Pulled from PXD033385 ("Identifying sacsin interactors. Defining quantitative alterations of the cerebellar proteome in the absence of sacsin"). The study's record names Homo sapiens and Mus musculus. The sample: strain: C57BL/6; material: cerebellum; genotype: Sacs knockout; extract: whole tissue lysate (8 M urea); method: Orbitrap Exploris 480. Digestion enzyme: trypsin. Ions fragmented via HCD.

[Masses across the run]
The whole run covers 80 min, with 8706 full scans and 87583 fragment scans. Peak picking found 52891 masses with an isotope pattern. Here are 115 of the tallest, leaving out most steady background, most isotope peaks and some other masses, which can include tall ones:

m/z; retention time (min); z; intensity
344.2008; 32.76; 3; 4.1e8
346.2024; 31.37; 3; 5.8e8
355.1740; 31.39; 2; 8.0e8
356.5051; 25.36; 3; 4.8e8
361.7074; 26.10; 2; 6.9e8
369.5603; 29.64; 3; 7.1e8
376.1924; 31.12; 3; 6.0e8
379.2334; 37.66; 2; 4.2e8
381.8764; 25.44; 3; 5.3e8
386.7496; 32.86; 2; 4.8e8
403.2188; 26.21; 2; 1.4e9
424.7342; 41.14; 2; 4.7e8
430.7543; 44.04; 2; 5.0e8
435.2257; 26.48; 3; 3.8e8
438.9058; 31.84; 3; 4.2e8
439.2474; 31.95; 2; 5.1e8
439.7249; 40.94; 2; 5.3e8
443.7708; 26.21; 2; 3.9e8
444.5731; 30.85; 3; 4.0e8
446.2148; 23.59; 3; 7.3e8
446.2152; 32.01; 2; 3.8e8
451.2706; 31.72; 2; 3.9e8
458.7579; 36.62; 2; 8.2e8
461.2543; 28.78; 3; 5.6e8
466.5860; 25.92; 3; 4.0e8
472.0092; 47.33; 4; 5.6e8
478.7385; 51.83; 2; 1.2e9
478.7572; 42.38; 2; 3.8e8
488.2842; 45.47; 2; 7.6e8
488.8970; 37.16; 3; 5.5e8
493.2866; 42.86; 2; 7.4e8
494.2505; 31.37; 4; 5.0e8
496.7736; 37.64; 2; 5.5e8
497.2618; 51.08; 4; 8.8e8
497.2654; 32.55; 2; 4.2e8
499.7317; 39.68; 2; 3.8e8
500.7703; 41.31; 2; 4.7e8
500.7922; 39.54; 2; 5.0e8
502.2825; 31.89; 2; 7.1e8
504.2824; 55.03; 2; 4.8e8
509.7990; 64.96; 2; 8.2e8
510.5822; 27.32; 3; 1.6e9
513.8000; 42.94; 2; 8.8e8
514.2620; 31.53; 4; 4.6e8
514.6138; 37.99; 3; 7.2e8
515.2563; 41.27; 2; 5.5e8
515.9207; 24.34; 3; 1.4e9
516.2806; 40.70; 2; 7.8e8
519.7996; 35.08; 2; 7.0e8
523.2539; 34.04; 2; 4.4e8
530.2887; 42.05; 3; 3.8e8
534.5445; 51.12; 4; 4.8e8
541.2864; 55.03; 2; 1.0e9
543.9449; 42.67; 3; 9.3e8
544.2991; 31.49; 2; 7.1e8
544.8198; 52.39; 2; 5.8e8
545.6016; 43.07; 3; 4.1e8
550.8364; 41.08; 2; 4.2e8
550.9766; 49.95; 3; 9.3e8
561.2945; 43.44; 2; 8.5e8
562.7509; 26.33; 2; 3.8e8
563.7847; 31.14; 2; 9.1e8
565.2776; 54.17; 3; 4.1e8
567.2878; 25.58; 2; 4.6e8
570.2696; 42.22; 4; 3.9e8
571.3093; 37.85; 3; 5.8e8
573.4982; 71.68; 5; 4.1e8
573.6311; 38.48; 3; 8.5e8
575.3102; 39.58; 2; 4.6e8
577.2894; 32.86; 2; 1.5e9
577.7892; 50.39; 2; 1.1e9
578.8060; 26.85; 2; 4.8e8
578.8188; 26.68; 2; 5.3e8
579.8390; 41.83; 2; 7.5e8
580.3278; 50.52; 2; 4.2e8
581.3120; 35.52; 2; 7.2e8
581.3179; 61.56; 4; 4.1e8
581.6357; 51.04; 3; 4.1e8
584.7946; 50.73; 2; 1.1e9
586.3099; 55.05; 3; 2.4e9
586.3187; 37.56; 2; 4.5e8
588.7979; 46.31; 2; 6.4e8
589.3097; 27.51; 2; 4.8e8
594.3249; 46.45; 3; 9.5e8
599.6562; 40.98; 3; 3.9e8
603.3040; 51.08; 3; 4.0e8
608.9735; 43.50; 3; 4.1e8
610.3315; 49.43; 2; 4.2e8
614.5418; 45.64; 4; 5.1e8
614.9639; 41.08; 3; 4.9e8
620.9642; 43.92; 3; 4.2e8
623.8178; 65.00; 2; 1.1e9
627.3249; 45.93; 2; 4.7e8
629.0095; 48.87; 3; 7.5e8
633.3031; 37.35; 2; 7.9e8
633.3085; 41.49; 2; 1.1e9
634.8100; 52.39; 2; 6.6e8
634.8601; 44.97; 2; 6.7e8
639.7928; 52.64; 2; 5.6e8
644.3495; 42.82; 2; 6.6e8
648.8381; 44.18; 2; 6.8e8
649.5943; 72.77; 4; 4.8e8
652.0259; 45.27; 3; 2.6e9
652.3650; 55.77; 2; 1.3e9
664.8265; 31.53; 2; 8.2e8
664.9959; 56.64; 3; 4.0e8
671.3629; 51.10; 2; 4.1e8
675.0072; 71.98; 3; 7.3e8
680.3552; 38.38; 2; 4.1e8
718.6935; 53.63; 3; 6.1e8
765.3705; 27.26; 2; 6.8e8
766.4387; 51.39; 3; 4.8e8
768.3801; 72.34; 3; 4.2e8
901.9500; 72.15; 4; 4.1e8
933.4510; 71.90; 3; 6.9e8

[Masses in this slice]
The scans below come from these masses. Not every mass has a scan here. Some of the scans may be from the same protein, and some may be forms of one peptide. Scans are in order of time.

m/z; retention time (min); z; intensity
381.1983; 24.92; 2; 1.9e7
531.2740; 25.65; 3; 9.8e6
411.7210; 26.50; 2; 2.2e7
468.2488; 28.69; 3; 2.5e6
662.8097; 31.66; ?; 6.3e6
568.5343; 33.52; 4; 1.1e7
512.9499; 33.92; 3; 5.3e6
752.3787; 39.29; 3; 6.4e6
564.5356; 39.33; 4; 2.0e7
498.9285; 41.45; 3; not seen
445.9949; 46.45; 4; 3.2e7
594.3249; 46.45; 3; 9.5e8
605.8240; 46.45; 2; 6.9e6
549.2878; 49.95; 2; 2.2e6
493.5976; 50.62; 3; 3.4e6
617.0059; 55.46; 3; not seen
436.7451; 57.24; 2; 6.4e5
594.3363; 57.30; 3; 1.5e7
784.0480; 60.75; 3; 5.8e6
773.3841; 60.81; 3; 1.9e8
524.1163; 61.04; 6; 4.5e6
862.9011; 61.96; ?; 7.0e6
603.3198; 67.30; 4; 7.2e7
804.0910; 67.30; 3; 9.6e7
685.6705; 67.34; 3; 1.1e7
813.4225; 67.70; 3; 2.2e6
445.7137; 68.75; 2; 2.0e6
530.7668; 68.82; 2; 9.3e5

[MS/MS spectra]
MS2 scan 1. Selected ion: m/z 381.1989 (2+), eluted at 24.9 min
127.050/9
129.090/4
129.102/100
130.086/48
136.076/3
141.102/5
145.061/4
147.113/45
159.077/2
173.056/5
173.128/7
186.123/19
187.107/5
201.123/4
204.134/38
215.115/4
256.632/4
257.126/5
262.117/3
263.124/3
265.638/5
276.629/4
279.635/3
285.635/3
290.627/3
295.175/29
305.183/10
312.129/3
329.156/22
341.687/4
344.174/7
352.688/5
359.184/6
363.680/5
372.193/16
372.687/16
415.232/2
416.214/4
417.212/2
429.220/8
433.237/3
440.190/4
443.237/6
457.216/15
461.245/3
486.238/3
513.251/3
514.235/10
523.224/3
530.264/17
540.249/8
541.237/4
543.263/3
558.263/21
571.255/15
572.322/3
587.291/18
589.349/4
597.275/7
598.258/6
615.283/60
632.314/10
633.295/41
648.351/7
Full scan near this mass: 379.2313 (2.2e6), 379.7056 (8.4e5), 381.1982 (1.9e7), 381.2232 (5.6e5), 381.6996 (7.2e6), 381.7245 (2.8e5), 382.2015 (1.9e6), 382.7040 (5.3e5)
Match: GDRQTGK
Certainty: 99%
Alternative assignments: n/a
Ion assignments: {"129.10": "y1-H2O", "615.28": "b6", "130.09": "y1-NH3", "147.11": "y1", "204.13": "y2", "295.18": "y5²⁺", "329.16": "b3", "558.26": "b5", "186.12": "y2-H2O", "587.29": "a6", "530.26": "a5", "372.19": "precursor-H2O²⁺", "372.69": "precursor-NH3²⁺", "457.22": "b4", "305.18": "y3", "540.25": "b5-H2O", "429.22": "a4", "597.28": "b6-H2O", "344.17": "y6-NH3²⁺", "598.26": "b6-NH3", "443.24": "RQTG internal", "173.06": "b2", "352.69": "y6²⁺", "187.11": "y2-NH3", "145.06": "a2", "440.19": "b4-NH3", "541.24": "b5-NH3", "416.21": "y4-NH3", "312.13": "b3-NH3", "279.64": "b5²⁺", "433.24": "y4", "415.23": "y4-H2O", "159.08": "TG internal"}

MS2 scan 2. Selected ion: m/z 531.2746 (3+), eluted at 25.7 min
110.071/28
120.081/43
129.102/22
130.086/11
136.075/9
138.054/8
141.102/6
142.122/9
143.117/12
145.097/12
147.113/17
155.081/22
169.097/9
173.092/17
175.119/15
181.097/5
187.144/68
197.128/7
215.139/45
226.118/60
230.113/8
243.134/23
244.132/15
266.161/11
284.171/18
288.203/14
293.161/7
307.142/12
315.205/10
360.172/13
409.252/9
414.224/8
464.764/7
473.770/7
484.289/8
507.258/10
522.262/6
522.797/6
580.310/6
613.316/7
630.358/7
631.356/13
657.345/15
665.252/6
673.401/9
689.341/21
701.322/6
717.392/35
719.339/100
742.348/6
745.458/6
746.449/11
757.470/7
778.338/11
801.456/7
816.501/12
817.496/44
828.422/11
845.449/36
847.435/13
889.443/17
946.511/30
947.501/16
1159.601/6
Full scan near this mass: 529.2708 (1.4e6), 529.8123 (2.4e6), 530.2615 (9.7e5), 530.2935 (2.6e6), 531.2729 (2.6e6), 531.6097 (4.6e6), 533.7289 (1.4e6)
Match: TIAM(ox)DGTEGLVRGQK
Certainty: 90%
Alternative assignments: n/a
Ion assignments: {"187.14": "a2", "215.14": "b2", "129.10": "y1-H2O", "689.34": "y13²⁺", "147.11": "y1", "657.35": "y13-CH4SO²⁺", "130.09": "y1-NH3", "197.13": "b2-H2O", "757.47": "y7", "580.31": "y11²⁺", "522.80": "y10²⁺", "1159.60": "y11"}
Likely co-fragmented peptide: KHEAFETDFTVHK (3+), giving b2 266.16, y2 284.17, y4 484.29, y5 631.36, b6 742.35, y7 847.44

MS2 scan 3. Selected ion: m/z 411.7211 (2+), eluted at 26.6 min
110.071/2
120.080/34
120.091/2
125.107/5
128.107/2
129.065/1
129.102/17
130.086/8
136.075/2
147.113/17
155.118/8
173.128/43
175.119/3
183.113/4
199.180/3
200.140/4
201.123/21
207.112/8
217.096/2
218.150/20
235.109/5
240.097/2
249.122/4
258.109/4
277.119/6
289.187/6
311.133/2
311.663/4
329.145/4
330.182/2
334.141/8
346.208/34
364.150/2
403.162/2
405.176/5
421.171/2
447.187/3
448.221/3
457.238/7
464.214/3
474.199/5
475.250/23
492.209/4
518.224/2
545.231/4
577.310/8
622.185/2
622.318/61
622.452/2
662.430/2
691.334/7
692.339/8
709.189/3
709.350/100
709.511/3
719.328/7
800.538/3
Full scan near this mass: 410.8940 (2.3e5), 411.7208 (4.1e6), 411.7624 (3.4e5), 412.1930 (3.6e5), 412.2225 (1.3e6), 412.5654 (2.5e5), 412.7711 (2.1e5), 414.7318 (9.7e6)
Match: LSFEGAAK
Certainty: 99%
Alternative assignments: n/a
Ion assignments: {"709.35": "y7", "622.32": "y6", "173.13": "a2", "346.21": "y4", "120.08": "Imm-F", "475.25": "y5", "201.12": "b2", "218.15": "y2", "147.11": "y1", "129.10": "y1-H2O", "130.09": "y1-NH3", "207.11": "SF-CO internal", "334.14": "FEG internal", "691.33": "y7-H2O", "457.24": "y5-H2O", "289.19": "y3", "277.12": "FE internal", "235.11": "SF internal", "405.18": "FEGA internal", "258.11": "EGA internal", "183.11": "b2-H2O", "329.15": "EGAA internal", "249.12": "FE-CO internal", "311.66": "y6²⁺", "200.14": "y2-H2O", "421.17": "SFEG internal", "217.10": "SF-H2O internal", "330.18": "b3-H2O", "240.10": "EGA-H2O internal", "364.15": "SFE internal", "129.07": "GA internal"}

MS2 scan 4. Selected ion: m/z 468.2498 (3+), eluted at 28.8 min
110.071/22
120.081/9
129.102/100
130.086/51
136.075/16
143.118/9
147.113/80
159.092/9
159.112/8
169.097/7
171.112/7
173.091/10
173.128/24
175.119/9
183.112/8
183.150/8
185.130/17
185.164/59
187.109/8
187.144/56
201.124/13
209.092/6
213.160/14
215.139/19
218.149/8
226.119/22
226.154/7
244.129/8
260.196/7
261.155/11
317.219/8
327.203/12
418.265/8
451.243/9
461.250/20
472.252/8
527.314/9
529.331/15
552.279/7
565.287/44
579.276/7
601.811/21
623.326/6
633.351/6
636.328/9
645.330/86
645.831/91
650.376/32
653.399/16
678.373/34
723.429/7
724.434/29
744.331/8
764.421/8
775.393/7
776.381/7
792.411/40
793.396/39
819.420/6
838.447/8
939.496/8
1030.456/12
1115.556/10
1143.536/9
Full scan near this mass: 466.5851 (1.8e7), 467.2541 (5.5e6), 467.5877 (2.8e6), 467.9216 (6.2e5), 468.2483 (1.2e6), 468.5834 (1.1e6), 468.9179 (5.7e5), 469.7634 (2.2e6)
Match: ISVREPM(ox)QT(fo)GIK
Certainty: 40%
Alternative assignments: n/a
Ion assignments: {"129.10": "y1-H2O", "645.83": "y11²⁺ isotope", "645.33": "y11²⁺", "147.11": "y1", "130.09": "y1-NH3", "173.13": "a2", "601.81": "y10²⁺", "201.12": "b2", "1115.56": "a10", "636.33": "y11-H2O²⁺", "1143.54": "b10", "472.25": "SVRE internal", "183.11": "b2-H2O", "159.11": "y3²⁺", "317.22": "y3", "552.28": "y9²⁺", "260.20": "y2"}

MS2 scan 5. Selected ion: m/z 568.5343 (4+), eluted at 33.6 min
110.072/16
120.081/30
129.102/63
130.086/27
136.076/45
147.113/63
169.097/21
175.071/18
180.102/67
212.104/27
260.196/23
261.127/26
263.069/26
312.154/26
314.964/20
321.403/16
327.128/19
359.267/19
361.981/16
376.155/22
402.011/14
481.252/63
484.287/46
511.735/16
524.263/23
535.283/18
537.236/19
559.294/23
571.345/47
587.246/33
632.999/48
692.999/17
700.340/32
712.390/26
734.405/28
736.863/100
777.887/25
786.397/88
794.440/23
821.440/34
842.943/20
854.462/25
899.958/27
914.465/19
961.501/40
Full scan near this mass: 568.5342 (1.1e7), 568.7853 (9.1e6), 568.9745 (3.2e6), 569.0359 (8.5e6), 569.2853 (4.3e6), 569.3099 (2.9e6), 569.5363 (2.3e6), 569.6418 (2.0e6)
Match: IM(ox)DPNIVGNEHYDVARGVQK
Certainty: 90%
Alternative assignments: n/a
Ion assignments: {"736.86": "y13²⁺", "786.40": "y14²⁺", "147.11": "y1", "129.10": "y1-H2O", "136.08": "Imm-Y", "587.25": "b5", "700.34": "b6", "130.09": "y1-NH3", "899.96": "y16²⁺", "312.15": "b3-CH4SO", "261.13": "b2", "777.89": "y14-NH3²⁺", "376.16": "b3", "842.94": "y15²⁺", "327.13": "DPN internal", "110.07": "Imm-H"}

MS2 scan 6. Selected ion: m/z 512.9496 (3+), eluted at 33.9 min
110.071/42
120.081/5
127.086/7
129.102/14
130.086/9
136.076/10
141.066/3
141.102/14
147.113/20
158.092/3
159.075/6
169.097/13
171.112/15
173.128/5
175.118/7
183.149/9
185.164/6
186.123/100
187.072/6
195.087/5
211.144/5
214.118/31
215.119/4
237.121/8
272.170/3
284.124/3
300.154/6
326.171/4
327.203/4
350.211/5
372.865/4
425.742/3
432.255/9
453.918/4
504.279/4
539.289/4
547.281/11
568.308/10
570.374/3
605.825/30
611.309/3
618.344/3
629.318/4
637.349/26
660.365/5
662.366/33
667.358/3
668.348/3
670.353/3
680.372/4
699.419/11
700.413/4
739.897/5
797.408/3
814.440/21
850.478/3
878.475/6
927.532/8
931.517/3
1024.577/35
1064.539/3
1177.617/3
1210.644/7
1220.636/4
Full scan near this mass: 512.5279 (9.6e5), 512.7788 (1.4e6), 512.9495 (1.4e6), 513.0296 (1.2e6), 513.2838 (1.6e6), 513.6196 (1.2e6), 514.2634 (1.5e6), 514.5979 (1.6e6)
Match: NVIGEPIDERGPIK
Certainty: 99%
Alternative assignments: n/a
Ion assignments: {"186.12": "a2", "1024.58": "y9", "662.37": "y12²⁺", "214.12": "b2", "605.83": "y11²⁺", "814.44": "y7", "147.11": "y1", "171.11": "IG internal", "129.10": "y1-H2O", "699.42": "y6", "568.31": "y10-H2O²⁺", "183.15": "PI-CO internal", "130.09": "y1-NH3", "927.53": "y8", "1210.64": "y11", "300.15": "IGE internal", "187.07": "GE internal", "159.08": "GE-CO internal", "350.21": "y6²⁺", "211.14": "PI internal", "504.28": "y9-NH3²⁺", "326.17": "PID internal", "327.20": "b3", "797.41": "y7-NH3", "284.12": "GEP internal", "570.37": "y5"}

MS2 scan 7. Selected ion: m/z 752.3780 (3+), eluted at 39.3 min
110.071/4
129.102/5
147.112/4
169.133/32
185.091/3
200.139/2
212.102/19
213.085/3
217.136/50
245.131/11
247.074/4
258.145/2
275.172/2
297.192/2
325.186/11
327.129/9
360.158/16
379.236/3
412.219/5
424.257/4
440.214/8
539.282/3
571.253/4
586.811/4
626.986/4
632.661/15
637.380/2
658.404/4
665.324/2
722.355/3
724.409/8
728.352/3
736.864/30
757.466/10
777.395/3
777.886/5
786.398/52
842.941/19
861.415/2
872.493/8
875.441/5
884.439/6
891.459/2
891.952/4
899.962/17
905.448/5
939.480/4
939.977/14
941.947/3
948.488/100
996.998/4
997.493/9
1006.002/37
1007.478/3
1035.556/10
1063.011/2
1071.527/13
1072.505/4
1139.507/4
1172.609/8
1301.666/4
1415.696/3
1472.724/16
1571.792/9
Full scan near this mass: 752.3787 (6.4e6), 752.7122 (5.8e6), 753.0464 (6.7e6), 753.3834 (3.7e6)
Compared with scan 5, this peptide measures about 16.00 Da lighter. Recurring here: that scan's y1, y13²⁺, y14²⁺, y15²⁺ and y16²⁺. Moved by the same mass: scan 5's b2 to 245.13, b3 to 360.16, b5 to 571.25.
Match: IMDPNIVGNEHYDVARGVQK
Certainty: 99%
Alternative assignments: n/a
Ion assignments: {"948.49": "y17²⁺", "786.40": "y14²⁺", "217.14": "a2", "1006.00": "y18²⁺", "736.86": "y13²⁺", "842.94": "y15²⁺", "212.10": "PN internal", "899.96": "y16²⁺", "1472.72": "y13", "360.16": "b3", "632.66": "y17³⁺", "939.98": "y17-NH3²⁺", "1071.53": "y19²⁺", "245.13": "b2", "325.19": "PNI internal", "1035.56": "y9", "757.47": "y7", "327.13": "DPN internal", "1571.79": "y14", "997.49": "y18-NH3²⁺", "440.21": "DPNI internal", "872.49": "y8", "1172.61": "y10", "129.10": "y1-H2O", "777.89": "y14-NH3²⁺", "586.81": "y10²⁺", "110.07": "Imm-H", "247.07": "MD internal", "939.48": "y17-H2O²⁺", "658.40": "y6", "1301.67": "y11", "997.00": "y18-H2O²⁺", "424.26": "PNIV internal", "147.11": "y1", "571.25": "b5", "728.35": "y13-NH3²⁺", "213.09": "DP internal", "777.40": "y14-H2O²⁺", "185.09": "DP-CO internal", "379.24": "y7²⁺", "1415.70": "y12", "258.15": "y2-NH3", "1063.01": "y19-NH3²⁺", "275.17": "y2"}

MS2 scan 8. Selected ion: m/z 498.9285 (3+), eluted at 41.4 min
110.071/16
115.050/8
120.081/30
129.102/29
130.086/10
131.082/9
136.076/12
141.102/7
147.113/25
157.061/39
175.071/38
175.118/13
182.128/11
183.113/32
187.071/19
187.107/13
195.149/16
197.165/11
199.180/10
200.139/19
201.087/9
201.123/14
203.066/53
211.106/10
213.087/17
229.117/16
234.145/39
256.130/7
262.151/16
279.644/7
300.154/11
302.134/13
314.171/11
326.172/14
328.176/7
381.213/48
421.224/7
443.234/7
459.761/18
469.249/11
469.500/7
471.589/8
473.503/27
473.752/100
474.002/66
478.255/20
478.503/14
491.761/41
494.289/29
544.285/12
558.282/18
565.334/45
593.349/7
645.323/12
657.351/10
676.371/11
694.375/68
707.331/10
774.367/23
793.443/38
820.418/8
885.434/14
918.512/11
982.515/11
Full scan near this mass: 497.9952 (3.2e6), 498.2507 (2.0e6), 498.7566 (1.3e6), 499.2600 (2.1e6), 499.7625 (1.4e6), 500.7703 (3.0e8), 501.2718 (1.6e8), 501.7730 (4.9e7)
Match: QVEGVPDLVHVM(ox)R
Certainty: 90%
Alternative assignments: n/a
Ion assignments: {"491.76": "y8²⁺", "200.14": "a2", "558.28": "y4", "459.76": "y8-CH4SO²⁺", "110.07": "Imm-H", "175.12": "y1", "982.52": "y8", "918.51": "y8-CH4SO", "707.33": "b7-H2O", "657.35": "y5", "211.11": "b2-NH3", "820.42": "b8-H2O", "593.35": "y5-CH4SO", "421.22": "y3", "443.23": "y7²⁺", "279.64": "y4²⁺"}
Likely co-fragmented peptide: SDVEAIFSK (2+), giving y1 147.11, b2 203.07, y2 234.15, b3 302.13, y3 381.21, y5 565.33, y6 694.38, y7 793.44

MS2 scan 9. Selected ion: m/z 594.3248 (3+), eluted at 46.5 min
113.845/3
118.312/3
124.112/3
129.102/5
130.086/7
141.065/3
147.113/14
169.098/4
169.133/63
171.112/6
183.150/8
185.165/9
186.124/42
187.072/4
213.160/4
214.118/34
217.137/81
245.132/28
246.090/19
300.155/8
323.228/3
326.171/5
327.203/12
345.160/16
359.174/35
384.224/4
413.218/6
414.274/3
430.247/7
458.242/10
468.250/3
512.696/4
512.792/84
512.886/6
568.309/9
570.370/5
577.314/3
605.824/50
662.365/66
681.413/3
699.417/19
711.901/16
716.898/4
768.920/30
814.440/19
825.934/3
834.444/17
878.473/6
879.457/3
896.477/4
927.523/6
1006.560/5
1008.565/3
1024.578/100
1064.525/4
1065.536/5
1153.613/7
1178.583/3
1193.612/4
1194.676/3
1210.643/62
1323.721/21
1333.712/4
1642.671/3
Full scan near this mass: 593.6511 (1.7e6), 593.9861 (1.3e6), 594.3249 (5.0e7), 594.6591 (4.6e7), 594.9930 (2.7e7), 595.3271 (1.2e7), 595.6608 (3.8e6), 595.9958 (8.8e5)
Compared with scan 6, this peptide measures about 244.13 Da heavier. Recurring here: scan 6's y5, y6, y7, y8, y9, y11, y11²⁺ and y12²⁺. Shifted by that mass: that scan's b2 to 458.24 (b4 here).
Match: IMNVIGEPIDERGPIK
Certainty: 99%
Alternative assignments: n/a
Ion assignments: {"1024.58": "y9", "512.79": "y9²⁺", "217.14": "a2", "662.37": "y12²⁺", "1210.64": "y11", "605.82": "y11²⁺", "186.12": "NV-CO internal", "359.17": "b3", "214.12": "NV internal", "768.92": "y14²⁺", "245.13": "b2", "1323.72": "y12", "699.42": "y6", "814.44": "y7", "246.09": "MN internal", "834.44": "y15²⁺", "711.90": "y13²⁺", "345.16": "MNV internal", "147.11": "y1", "327.20": "NVI internal", "458.24": "b4", "185.17": "VI-CO internal", "568.31": "y10-H2O²⁺", "300.16": "IGE internal", "130.09": "y1-NH3", "430.25": "a4", "1153.61": "y10", "171.11": "IG internal", "927.52": "y8", "570.37": "y5", "129.10": "y1-H2O", "326.17": "PID internal", "1065.54": "b10-NH3", "1006.56": "y9-H2O", "187.07": "GE internal", "384.22": "NVIG internal", "213.16": "VI internal", "1193.61": "y11-NH3", "577.31": "y10²⁺", "825.93": "y15-NH3²⁺", "414.27": "y4"}

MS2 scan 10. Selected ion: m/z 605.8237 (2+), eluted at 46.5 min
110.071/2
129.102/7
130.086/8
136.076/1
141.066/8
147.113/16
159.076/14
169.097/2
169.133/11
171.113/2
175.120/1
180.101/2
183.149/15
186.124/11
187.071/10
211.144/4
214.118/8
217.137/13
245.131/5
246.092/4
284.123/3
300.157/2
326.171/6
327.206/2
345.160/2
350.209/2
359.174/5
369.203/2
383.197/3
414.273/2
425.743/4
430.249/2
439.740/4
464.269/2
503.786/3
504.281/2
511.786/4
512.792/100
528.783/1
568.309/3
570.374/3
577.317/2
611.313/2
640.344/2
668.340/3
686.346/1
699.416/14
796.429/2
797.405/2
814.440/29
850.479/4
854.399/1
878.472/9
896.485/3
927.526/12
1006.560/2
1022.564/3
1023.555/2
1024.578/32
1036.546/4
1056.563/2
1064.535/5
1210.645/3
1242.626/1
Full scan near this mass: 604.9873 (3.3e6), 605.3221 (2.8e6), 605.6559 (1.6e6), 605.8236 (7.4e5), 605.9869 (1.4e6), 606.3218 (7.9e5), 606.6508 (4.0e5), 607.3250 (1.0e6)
Compared with scan 6, this peptide measures about 326.19 Da lighter. The peaks in common include scan 6's y1, y5, y6, y6²⁺, y7, y8 and y9.
Match: GEPIDERGPIK
Certainty: 99%
Alternative assignments: n/a
Ion assignments: {"512.79": "y9²⁺", "1024.58": "y9", "814.44": "y7", "147.11": "y1", "183.15": "PI-CO internal", "159.08": "a2", "699.42": "y6", "927.53": "y8", "187.07": "b2", "130.09": "y1-NH3", "129.10": "y1-H2O", "326.17": "PID internal", "1064.54": "b10", "211.14": "PI internal", "1036.55": "a10", "568.31": "y10-H2O²⁺", "284.12": "b3", "570.37": "y5", "1210.65": "precursor", "503.79": "y9-H2O²⁺", "668.34": "PIDERG internal", "796.43": "y7-H2O", "504.28": "y9-NH3²⁺", "464.27": "y8²⁺", "414.27": "y4", "611.31": "PIDER internal", "577.32": "y10²⁺", "350.21": "y6²⁺", "1006.56": "y9-H2O", "854.40": "b8"}

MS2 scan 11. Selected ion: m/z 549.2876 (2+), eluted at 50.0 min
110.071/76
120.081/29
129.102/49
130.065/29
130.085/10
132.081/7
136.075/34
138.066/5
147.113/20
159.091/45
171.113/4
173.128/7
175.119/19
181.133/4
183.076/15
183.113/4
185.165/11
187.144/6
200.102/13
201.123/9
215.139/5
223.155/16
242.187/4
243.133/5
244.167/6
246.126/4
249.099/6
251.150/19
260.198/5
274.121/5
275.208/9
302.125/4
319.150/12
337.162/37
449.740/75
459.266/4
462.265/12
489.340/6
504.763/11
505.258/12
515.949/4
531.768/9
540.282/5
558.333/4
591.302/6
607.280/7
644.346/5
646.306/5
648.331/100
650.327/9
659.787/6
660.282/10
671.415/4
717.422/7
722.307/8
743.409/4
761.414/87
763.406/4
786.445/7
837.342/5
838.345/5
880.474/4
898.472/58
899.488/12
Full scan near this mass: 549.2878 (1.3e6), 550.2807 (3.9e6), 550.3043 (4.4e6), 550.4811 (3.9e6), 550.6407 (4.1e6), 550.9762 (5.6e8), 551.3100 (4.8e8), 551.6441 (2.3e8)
Match: AQHLGESTVR
Certainty: 99%
Alternative assignments: n/a
Ion assignments: {"648.33": "y6", "761.41": "y7", "110.07": "Imm-H", "449.74": "y8²⁺", "898.47": "y8", "337.16": "b3", "251.15": "HL internal", "175.12": "y1", "223.16": "HL-CO internal", "183.08": "b2-NH3", "200.10": "b2", "505.26": "y9-NH3²⁺", "319.15": "b3-H2O", "462.27": "y4", "504.76": "y9-H2O²⁺", "201.12": "TV internal", "173.13": "TV-CO internal", "540.28": "precursor-H2O²⁺", "183.11": "TV-H2O internal", "171.11": "LG internal", "743.41": "y7-H2O"}

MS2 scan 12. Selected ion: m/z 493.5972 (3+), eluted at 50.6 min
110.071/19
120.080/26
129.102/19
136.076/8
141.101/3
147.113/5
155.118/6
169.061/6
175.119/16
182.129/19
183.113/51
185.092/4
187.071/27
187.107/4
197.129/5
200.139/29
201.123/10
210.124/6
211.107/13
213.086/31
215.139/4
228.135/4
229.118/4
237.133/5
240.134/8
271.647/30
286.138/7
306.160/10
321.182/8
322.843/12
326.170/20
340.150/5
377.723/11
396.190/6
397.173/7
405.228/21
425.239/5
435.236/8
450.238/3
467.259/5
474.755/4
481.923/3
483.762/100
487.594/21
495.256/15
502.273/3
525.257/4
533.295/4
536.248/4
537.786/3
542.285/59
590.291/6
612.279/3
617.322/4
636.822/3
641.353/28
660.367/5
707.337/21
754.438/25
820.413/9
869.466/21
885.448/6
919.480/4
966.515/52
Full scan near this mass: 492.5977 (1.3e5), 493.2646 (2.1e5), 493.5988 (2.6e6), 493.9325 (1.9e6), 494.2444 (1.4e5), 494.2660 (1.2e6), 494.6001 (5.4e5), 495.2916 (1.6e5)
Compared with scan 8, the neutral mass is about 15.99 Da lighter. Recurring here: that scan's y1. Moved by the same mass, divided by the ion's charge: that scan's y3 to 405.23, y4 to 542.29, y4²⁺ to 271.65, y5 to 641.35, y7²⁺ to 435.24.
Match: QVEGVPDLVHVMR
Certainty: 99%
Alternative assignments: n/a
Ion assignments: {"483.76": "y8²⁺", "542.29": "y4", "966.52": "y8", "213.09": "PD internal", "271.65": "y4²⁺", "200.14": "a2", "641.35": "y5", "187.07": "EG internal", "754.44": "y6", "405.23": "y3", "869.47": "y7", "487.59": "precursor-H2O³⁺", "707.34": "b7-H2O", "326.17": "PDL internal", "110.07": "Imm-H", "175.12": "y1", "495.26": "b5-H2O", "211.11": "b2-NH3", "377.72": "y6²⁺", "201.12": "VE-CO internal", "306.16": "y2", "820.41": "b8-H2O", "435.24": "y7²⁺", "321.18": "y5²⁺", "286.14": "VEG internal", "397.17": "b4-NH3", "210.12": "b2-H2O", "169.06": "EG-H2O internal", "396.19": "b4-H2O", "237.13": "VH internal", "425.24": "VPDL internal", "340.15": "b3-NH3", "197.13": "VP internal", "474.76": "y8-H2O²⁺", "185.09": "PD-CO internal", "617.32": "y11-H2O²⁺", "228.14": "b2", "919.48": "b9-H2O", "533.30": "y9²⁺", "525.26": "y4-NH3", "229.12": "VE internal", "537.79": "b10²⁺"}

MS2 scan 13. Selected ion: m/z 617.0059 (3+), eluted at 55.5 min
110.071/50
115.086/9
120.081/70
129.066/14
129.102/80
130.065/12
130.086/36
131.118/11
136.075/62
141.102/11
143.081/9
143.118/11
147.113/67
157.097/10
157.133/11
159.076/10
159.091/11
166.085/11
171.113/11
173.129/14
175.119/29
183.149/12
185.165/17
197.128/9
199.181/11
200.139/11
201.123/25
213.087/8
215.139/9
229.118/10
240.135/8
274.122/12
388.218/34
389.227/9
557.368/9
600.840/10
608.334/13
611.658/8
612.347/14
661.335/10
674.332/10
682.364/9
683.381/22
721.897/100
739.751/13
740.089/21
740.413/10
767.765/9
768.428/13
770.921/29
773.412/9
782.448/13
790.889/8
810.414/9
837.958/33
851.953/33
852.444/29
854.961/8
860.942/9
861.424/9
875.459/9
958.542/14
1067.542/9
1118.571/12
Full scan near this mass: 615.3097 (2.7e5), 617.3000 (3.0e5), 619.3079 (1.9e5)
Match: RNVIEAVYNRLNPYK
Certainty: 90%
Alternative assignments: n/a
Ion assignments: {"721.90": "b12²⁺", "129.10": "y1-H2O", "147.11": "y1", "136.08": "Imm-Y", "130.09": "y1-NH3", "837.96": "y14-H2O²⁺", "851.95": "b14²⁺", "683.38": "b6", "612.35": "b5", "608.33": "b10²⁺", "782.45": "b7"}

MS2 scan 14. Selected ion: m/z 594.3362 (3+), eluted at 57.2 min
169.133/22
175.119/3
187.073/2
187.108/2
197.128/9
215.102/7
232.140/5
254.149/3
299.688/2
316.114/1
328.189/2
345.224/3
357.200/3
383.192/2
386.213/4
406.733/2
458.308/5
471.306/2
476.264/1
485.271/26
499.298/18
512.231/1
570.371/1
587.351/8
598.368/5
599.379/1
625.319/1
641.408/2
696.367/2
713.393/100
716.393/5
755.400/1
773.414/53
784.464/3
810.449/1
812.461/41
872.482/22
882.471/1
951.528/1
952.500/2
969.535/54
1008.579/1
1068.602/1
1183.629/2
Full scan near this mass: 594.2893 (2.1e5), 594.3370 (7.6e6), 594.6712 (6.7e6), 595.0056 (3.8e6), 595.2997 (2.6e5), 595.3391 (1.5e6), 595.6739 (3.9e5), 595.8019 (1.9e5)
Match: RTGAIVDVPVGEELLGR
Certainty: 99%
Alternative assignments: n/a
Ion assignments: {"713.39": "b7", "969.54": "y9", "773.41": "y7", "812.46": "b8", "485.27": "y9²⁺", "872.48": "y8", "169.13": "VP-CO internal", "499.30": "b5", "197.13": "VP internal", "587.35": "y5", "215.10": "VD internal", "716.39": "y6", "232.14": "y2", "458.31": "y4", "598.37": "b6", "386.21": "b4", "254.15": "PVG internal", "345.22": "y3", "357.20": "b7²⁺", "784.46": "a8", "175.12": "y1", "696.37": "b7-NH3", "383.19": "PVGE internal", "406.73": "b8²⁺", "299.69": "b6²⁺", "187.11": "VD-CO internal", "1183.63": "y11", "471.31": "a5", "328.19": "IVD internal", "952.50": "y9-NH3", "187.07": "GE internal", "951.53": "y9-H2O", "1008.58": "b10", "316.11": "GEE internal", "512.23": "PVGEE internal", "570.37": "a6", "755.40": "y7-H2O", "625.32": "PVGEEL internal", "476.26": "y9-H2O²⁺", "1068.60": "y10"}

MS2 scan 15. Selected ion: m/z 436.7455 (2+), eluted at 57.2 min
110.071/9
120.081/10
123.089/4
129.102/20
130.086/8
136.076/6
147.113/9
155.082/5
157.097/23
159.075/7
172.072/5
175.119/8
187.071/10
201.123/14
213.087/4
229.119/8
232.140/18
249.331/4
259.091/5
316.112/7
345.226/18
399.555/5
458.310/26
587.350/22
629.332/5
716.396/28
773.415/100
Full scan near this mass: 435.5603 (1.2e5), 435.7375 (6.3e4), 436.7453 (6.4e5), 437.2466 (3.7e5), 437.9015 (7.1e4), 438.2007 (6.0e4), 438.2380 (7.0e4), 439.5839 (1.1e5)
Relative to scan 14, the neutral mass is about 908.51 Da lighter. The peaks in common include scan 14's y1, y2, y3, y4, y5, y6 and y7.
Match: VGEELLGR
Certainty: 99%
Alternative assignments: n/a
Ion assignments: {"773.42": "y7", "716.40": "y6", "458.31": "y4", "157.10": "b2", "587.35": "y5", "129.10": "a2", "345.23": "y3", "232.14": "y2", "187.07": "GE internal", "175.12": "y1", "159.08": "GE-CO internal", "316.11": "GEE internal", "259.09": "EE internal"}

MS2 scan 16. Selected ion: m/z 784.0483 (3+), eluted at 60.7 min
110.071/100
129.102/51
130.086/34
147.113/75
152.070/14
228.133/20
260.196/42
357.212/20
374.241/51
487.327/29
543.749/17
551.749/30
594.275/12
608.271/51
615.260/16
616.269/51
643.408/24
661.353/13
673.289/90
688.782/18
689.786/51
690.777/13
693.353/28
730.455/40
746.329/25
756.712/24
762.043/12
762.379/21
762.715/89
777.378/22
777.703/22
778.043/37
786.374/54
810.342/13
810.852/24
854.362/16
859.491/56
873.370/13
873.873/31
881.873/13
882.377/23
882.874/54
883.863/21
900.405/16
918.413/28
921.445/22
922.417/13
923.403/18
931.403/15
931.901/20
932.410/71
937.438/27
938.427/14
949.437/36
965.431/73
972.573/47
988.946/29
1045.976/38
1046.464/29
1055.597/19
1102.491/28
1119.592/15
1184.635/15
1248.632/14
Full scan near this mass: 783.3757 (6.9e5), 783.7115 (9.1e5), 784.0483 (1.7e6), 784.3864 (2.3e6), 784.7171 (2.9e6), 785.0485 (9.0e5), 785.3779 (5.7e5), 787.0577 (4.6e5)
Match: TREGNDLYH(ox)EM(ox)IESGVINLK
Certainty: 65%
Alternative assignments: n/a
Ion assignments: {"110.07": "Imm-H", "673.29": "b6", "762.72": "precursor-CH4SO³⁺", "147.11": "y1", "932.41": "b16²⁺", "859.49": "y8", "786.37": "b7", "882.87": "b15²⁺", "374.24": "y3", "129.10": "y1-H2O", "689.79": "b11²⁺", "616.27": "b10²⁺", "972.57": "y9", "260.20": "y2", "730.46": "y7", "1045.98": "b18²⁺", "778.04": "precursor-H2O³⁺", "949.44": "b8", "130.09": "y1-NH3", "873.87": "b15-H2O²⁺", "551.75": "b9²⁺", "988.95": "b17²⁺", "487.33": "y4", "1102.49": "b9", "746.33": "b12²⁺", "643.41": "y6", "810.85": "b13²⁺", "921.45": "a8", "357.21": "y3-NH3", "228.13": "IN internal", "923.40": "b16-H2O²⁺", "854.36": "b14²⁺", "1119.59": "y10", "1248.63": "y11"}

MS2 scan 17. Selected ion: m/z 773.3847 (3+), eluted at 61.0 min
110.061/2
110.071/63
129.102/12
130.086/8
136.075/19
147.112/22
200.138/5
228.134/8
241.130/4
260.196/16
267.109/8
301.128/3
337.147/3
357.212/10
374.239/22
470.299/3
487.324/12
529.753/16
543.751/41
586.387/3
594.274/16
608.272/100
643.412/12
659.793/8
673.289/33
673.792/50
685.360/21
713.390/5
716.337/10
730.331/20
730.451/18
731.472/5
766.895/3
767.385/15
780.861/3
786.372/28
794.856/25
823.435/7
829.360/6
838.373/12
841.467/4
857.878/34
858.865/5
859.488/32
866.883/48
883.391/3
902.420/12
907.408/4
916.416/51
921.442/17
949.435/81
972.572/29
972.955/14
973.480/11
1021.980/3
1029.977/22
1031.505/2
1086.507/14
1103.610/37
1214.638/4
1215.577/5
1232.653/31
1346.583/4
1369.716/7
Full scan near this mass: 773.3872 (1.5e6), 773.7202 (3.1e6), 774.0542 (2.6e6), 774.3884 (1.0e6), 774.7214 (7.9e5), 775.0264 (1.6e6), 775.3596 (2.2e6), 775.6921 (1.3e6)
Match: TREGNDLYHEMIESGVINLK
Certainty: 99%
Alternative assignments: n/a
Ion assignments: {"608.27": "b10²⁺", "949.44": "b8", "110.07": "Imm-H", "916.42": "b16²⁺", "673.79": "b11²⁺", "866.88": "b15²⁺", "543.75": "b9²⁺", "1103.61": "y10", "857.88": "b15-H2O²⁺", "673.29": "b6", "859.49": "y8", "1232.65": "y11", "972.57": "y9", "786.37": "b7", "794.86": "b13²⁺", "1029.98": "b18²⁺", "374.24": "y3", "147.11": "y1", "685.36": "y12²⁺", "730.33": "b12²⁺", "136.08": "Imm-Y", "730.45": "y7", "921.44": "a8", "260.20": "y2", "767.39": "precursor-H2O³⁺", "972.96": "b17²⁺", "487.32": "y4", "129.10": "y1-H2O", "643.41": "y6", "838.37": "b14²⁺", "357.21": "y3-NH3", "267.11": "HE internal", "228.13": "IN internal", "130.09": "y1-NH3", "1369.72": "y12", "823.44": "y14²⁺", "829.36": "b14-H2O²⁺", "200.14": "IN-CO internal", "241.13": "b2-NH3", "1346.58": "b11", "907.41": "b16-H2O²⁺", "1214.64": "y11-H2O", "766.90": "y13²⁺", "337.15": "b6²⁺", "301.13": "YH internal", "586.39": "y5", "470.30": "y4-NH3"}

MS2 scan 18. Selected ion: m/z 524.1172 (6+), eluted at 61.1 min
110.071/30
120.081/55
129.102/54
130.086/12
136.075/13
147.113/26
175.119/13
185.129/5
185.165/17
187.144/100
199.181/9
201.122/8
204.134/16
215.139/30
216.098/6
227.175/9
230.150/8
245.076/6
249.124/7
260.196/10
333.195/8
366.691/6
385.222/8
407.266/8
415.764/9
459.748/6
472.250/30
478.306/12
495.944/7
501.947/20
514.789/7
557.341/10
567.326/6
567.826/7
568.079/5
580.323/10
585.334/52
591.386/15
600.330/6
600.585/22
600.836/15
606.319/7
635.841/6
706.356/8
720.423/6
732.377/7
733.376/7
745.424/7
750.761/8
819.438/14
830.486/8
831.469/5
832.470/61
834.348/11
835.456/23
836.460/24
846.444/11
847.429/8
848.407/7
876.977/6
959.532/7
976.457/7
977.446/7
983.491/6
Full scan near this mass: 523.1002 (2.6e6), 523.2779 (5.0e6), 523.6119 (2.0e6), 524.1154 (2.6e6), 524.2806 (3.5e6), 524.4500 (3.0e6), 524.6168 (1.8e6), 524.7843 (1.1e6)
Match: ITKFENAFLSHVISQHQSLLGNIRSDGK
Certainty: 90%
Alternative assignments: n/a
Ion assignments: {"187.14": "a2", "120.08": "Imm-F", "129.10": "y1-H2O", "110.07": "Imm-H", "472.25": "IRSD internal", "215.14": "b2", "147.11": "y1", "204.13": "y2", "130.09": "y1-NH3", "846.44": "y8", "580.32": "y11²⁺", "959.53": "y9", "876.98": "y16²⁺", "635.84": "b11-H2O²⁺"}

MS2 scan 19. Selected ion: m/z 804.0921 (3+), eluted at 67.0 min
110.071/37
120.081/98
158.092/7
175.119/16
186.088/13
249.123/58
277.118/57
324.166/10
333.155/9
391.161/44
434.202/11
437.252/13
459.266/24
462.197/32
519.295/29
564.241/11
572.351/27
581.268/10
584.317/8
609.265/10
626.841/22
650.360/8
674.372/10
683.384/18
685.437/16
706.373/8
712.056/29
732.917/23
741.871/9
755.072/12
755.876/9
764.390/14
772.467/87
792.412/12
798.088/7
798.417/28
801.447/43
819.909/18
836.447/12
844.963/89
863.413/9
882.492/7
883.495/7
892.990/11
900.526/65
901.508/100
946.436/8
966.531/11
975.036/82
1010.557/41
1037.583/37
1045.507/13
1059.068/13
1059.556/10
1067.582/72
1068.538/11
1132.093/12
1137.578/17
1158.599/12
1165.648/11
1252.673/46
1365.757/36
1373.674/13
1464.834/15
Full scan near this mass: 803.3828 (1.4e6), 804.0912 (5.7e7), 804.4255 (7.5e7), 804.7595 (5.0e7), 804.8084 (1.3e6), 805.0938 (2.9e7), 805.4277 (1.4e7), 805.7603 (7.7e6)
Match: FENAFLSHVISQHQSLLGNIR
Certainty: 99%
Alternative assignments: n/a
Ion assignments: {"901.51": "y16²⁺", "120.08": "Imm-F", "844.96": "y15²⁺", "772.47": "y7", "975.04": "y17²⁺", "1067.58": "y19²⁺", "900.53": "y8", "249.12": "a2", "277.12": "b2", "1252.67": "y11", "391.16": "b3", "801.45": "y14²⁺", "1010.56": "y18²⁺", "110.07": "Imm-H", "1037.58": "y9", "1365.76": "y12", "462.20": "b4", "519.30": "y9²⁺", "712.06": "y19³⁺", "798.42": "precursor-NH3³⁺", "572.35": "y5", "459.27": "y4", "732.92": "y13²⁺", "626.84": "y11²⁺", "683.38": "y12²⁺", "819.91": "b14²⁺", "175.12": "y1", "685.44": "y6", "1464.83": "y13", "1045.51": "b9", "1059.07": "y19-NH3²⁺", "186.09": "NA internal", "437.25": "LSHV internal", "1373.67": "b12", "836.45": "y15-NH3²⁺", "1158.60": "b10", "755.07": "y20³⁺", "1132.09": "y20²⁺", "434.20": "a4", "892.99": "y16-NH3²⁺", "966.53": "y17-NH3²⁺", "1165.65": "y10", "324.17": "SHV internal", "609.27": "b5", "674.37": "y12-H2O²⁺", "581.27": "a5", "333.16": "NAF internal", "863.41": "b15²⁺", "755.88": "b13²⁺", "946.44": "b8", "798.09": "precursor-H2O³⁺", "158.09": "y1-NH3", "883.50": "y8-NH3"}

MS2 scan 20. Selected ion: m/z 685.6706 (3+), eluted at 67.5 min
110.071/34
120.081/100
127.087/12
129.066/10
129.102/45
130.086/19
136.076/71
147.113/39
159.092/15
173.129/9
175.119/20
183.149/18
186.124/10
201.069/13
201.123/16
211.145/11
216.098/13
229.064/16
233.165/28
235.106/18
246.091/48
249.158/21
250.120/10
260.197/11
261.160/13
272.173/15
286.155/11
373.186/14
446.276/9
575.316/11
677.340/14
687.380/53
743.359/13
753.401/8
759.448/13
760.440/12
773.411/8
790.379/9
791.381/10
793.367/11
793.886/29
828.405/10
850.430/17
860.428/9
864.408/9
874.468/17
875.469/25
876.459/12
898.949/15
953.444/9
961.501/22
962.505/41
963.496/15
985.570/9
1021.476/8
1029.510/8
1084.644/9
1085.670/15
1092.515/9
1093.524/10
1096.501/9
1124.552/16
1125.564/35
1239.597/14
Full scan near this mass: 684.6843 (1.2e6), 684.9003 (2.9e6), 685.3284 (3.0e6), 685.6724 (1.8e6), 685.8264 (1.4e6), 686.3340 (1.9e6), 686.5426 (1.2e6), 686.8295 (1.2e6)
Match: FLSQP(ox)FQVAEVFTGHM(ox)GK
Certainty: 30%
Alternative assignments: FLSQP(ox)FQVAEVFTGH(ox)MGK (10%)
Ion assignments (best match): {"120.08": "Imm-F", "129.10": "y1-H2O", "147.11": "y1", "110.07": "Imm-H", "233.17": "a2", "130.09": "y1-NH3", "963.50": "b8", "261.16": "b2", "793.37": "y7", "186.12": "y2-H2O", "1093.52": "y10 isotope", "1092.52": "y10", "790.38": "y14²⁺", "1021.48": "y9"}

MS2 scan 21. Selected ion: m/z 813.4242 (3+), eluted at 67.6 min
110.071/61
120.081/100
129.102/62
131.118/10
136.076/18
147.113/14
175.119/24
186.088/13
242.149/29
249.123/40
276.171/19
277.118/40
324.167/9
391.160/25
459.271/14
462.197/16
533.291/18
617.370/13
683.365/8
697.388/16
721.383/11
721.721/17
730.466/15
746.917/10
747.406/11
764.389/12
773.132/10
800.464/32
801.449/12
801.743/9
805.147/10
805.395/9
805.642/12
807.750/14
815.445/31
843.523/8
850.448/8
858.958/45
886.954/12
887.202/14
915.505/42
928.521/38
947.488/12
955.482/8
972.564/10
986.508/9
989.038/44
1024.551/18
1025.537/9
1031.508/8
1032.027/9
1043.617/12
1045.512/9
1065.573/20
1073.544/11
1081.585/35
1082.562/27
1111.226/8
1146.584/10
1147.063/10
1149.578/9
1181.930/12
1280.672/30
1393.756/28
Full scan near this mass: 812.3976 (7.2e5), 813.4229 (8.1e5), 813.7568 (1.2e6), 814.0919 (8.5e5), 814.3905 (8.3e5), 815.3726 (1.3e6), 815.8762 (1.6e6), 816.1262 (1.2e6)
Against scan 19, the neutral mass is about 28.00 Da heavier. Shared peaks include that scan's b2, b3, b4, b9, y1 and y4. Shifted by that mass, divided by the ion's charge: scan 19's y7 to 800.46, y8 to 928.52, y9 to 1065.57, y9²⁺ to 533.29, y11 to 1280.67.
Match: FENAFLSHVISQHQS(fo)LLGNIR
Certainty: 85%
Alternative assignments: n/a
Ion assignments: {"120.08": "Imm-F", "110.07": "Imm-H", "858.96": "y15²⁺", "989.04": "y17²⁺", "915.51": "y16²⁺", "249.12": "a2", "277.12": "b2", "928.52": "y8", "1081.59": "y19²⁺", "800.46": "y7", "815.45": "y14²⁺", "1280.67": "y11", "1393.76": "y12", "391.16": "b3", "175.12": "y1", "1065.57": "y9", "1024.55": "y18²⁺", "533.29": "y9²⁺", "721.72": "y19³⁺ isotope", "697.39": "y12²⁺", "462.20": "b4", "459.27": "y4", "807.75": "precursor-NH3³⁺", "186.09": "NA internal", "721.38": "y19³⁺", "746.92": "y13²⁺", "1045.51": "b9", "324.17": "SHV internal", "850.45": "y15-NH3²⁺"}

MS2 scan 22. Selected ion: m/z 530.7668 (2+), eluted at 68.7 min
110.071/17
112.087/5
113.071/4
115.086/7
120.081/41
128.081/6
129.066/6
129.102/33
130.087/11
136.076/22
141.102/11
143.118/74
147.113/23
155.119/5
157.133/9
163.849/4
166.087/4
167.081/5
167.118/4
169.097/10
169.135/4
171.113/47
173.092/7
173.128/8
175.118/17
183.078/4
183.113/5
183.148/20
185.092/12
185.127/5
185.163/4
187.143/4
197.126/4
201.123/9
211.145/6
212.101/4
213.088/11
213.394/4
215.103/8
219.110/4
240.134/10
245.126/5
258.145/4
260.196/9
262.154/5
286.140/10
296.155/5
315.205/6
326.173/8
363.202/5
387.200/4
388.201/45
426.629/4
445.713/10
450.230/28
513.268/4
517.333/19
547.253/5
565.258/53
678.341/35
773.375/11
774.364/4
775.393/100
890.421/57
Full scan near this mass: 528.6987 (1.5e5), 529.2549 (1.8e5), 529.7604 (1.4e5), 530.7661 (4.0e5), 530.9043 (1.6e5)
Match: AVDPLDSTSR
Certainty: 99%
Alternative assignments: n/a
Ion assignments: {"775.39": "y7", "143.12": "a2", "890.42": "y8", "565.26": "y5", "171.11": "b2", "388.20": "y7²⁺", "678.34": "y6", "450.23": "y4", "183.15": "PL-CO internal", "175.12": "y1", "185.09": "DP-CO internal", "213.09": "DP internal", "286.14": "b3", "445.71": "y8²⁺", "326.17": "DPL internal", "215.10": "VD internal", "211.15": "PL internal", "262.15": "y2", "112.09": "Imm-R-NH3", "245.13": "y2-NH3", "363.20": "y3", "547.25": "y5-H2O", "258.15": "a3"}

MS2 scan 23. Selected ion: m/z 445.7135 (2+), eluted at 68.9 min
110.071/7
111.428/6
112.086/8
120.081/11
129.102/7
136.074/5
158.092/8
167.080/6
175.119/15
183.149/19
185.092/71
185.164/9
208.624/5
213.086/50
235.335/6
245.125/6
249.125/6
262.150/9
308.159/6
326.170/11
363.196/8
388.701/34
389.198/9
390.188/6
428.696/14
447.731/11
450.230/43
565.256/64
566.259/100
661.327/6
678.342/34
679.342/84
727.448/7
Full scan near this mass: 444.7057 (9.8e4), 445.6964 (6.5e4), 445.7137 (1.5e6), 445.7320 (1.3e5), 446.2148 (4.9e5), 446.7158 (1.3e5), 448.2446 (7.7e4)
Against scan 22, the neutral mass is about 170.11 Da lighter. The peaks in common include that scan's y1, y2, y3, y4, y5 and y6.
Match: DPLDSTSR
Certainty: 99%
Alternative assignments: n/a
Ion assignments: {"185.09": "a2", "565.26": "y5", "213.09": "b2", "450.23": "y4", "678.34": "y6", "175.12": "y1", "326.17": "b3", "262.15": "y2", "363.20": "y3", "112.09": "Imm-R-NH3", "158.09": "y1-NH3", "308.16": "b3-H2O", "245.13": "y2-NH3"}

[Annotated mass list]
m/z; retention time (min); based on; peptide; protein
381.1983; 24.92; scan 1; GDRQTGK; Atp5f1a
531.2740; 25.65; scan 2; TIAM(ox)DGTEGLVRGQK; Atp5f1b
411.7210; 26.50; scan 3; LSFEGAAK; Cenpv
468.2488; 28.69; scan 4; ISVREPM(ox)QT(fo)GIK (only a guess); Atp5f1a, if the peptide is right
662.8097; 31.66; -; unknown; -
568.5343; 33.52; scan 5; IM(ox)DPNIVGNEHYDVARGVQK; Atp5f1b
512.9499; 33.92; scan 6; NVIGEPIDERGPIK; Atp5f1b
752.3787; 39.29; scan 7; IMDPNIVGNEHYDVARGVQK; Atp5f1b
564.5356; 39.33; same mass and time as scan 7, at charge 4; IMDPNIVGNEHYDVARGVQK; Atp5f1b
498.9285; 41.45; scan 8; QVEGVPDLVHVM(ox)R; Ppm1a
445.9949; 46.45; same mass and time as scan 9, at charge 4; IMNVIGEPIDERGPIK; Atp5f1b
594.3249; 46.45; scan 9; IMNVIGEPIDERGPIK; Atp5f1b
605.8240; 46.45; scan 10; GEPIDERGPIK; Atp5f1b
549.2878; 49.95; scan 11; AQHLGESTVR; Atp5f1b
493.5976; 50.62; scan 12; QVEGVPDLVHVMR; Ppm1a
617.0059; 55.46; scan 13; RNVIEAVYNRLNPYK; Ppm1a
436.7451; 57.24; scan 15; VGEELLGR; Atp5f1a
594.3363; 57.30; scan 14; RTGAIVDVPVGEELLGR; Atp5f1a
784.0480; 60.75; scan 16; TREGNDLYH(ox)EM(ox)IESGVINLK (uncertain); Atp5f1b, if the peptide is right
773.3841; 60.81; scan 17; TREGNDLYHEMIESGVINLK; Atp5f1b
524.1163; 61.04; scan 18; ITKFENAFLSHVISQHQSLLGNIRSDGK; Atp5f1a
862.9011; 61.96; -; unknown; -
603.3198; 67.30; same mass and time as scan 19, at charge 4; FENAFLSHVISQHQSLLGNIR; Atp5f1a
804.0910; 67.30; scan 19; FENAFLSHVISQHQSLLGNIR; Atp5f1a
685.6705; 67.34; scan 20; FLSQP(ox)FQVAEVFTGHM(ox)GK (only a guess); Atp5f1b, if the peptide is right
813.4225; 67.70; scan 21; FENAFLSHVISQHQS(fo)LLGNIR; Atp5f1a
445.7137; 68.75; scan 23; DPLDSTSR; Atp5f1b
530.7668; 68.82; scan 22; AVDPLDSTSR; Atp5f1b

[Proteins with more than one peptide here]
- Scans 1, 14, 15, 18, 19 and 21: 5 peptides of ATP synthase F(1) complex subunit alpha, mitochondrial (Atp5f1a, Q03265). These scans cover residues 133-149, 212-218 and 504-531 of its 553 residues. Scan 4 may belong here too.
- Scans 2, 5, 6, 7, 9, 10, 11, 17, 22 and 23: 9 peptides of ATP synthase F(1) complex catalytic subunit beta, mitochondrial (Atp5f1b, P56480). These scans cover residues 100-124, 144-159, 240-259 and 397-426 of its 529 residues. Scans 16 and 20 may belong here too.
- Scans 8, 12 and 13: 2 peptides of Protein phosphatase 1A (Ppm1a, P49443). These scans cover residues 323-335 and 355-369 of its 382 residues.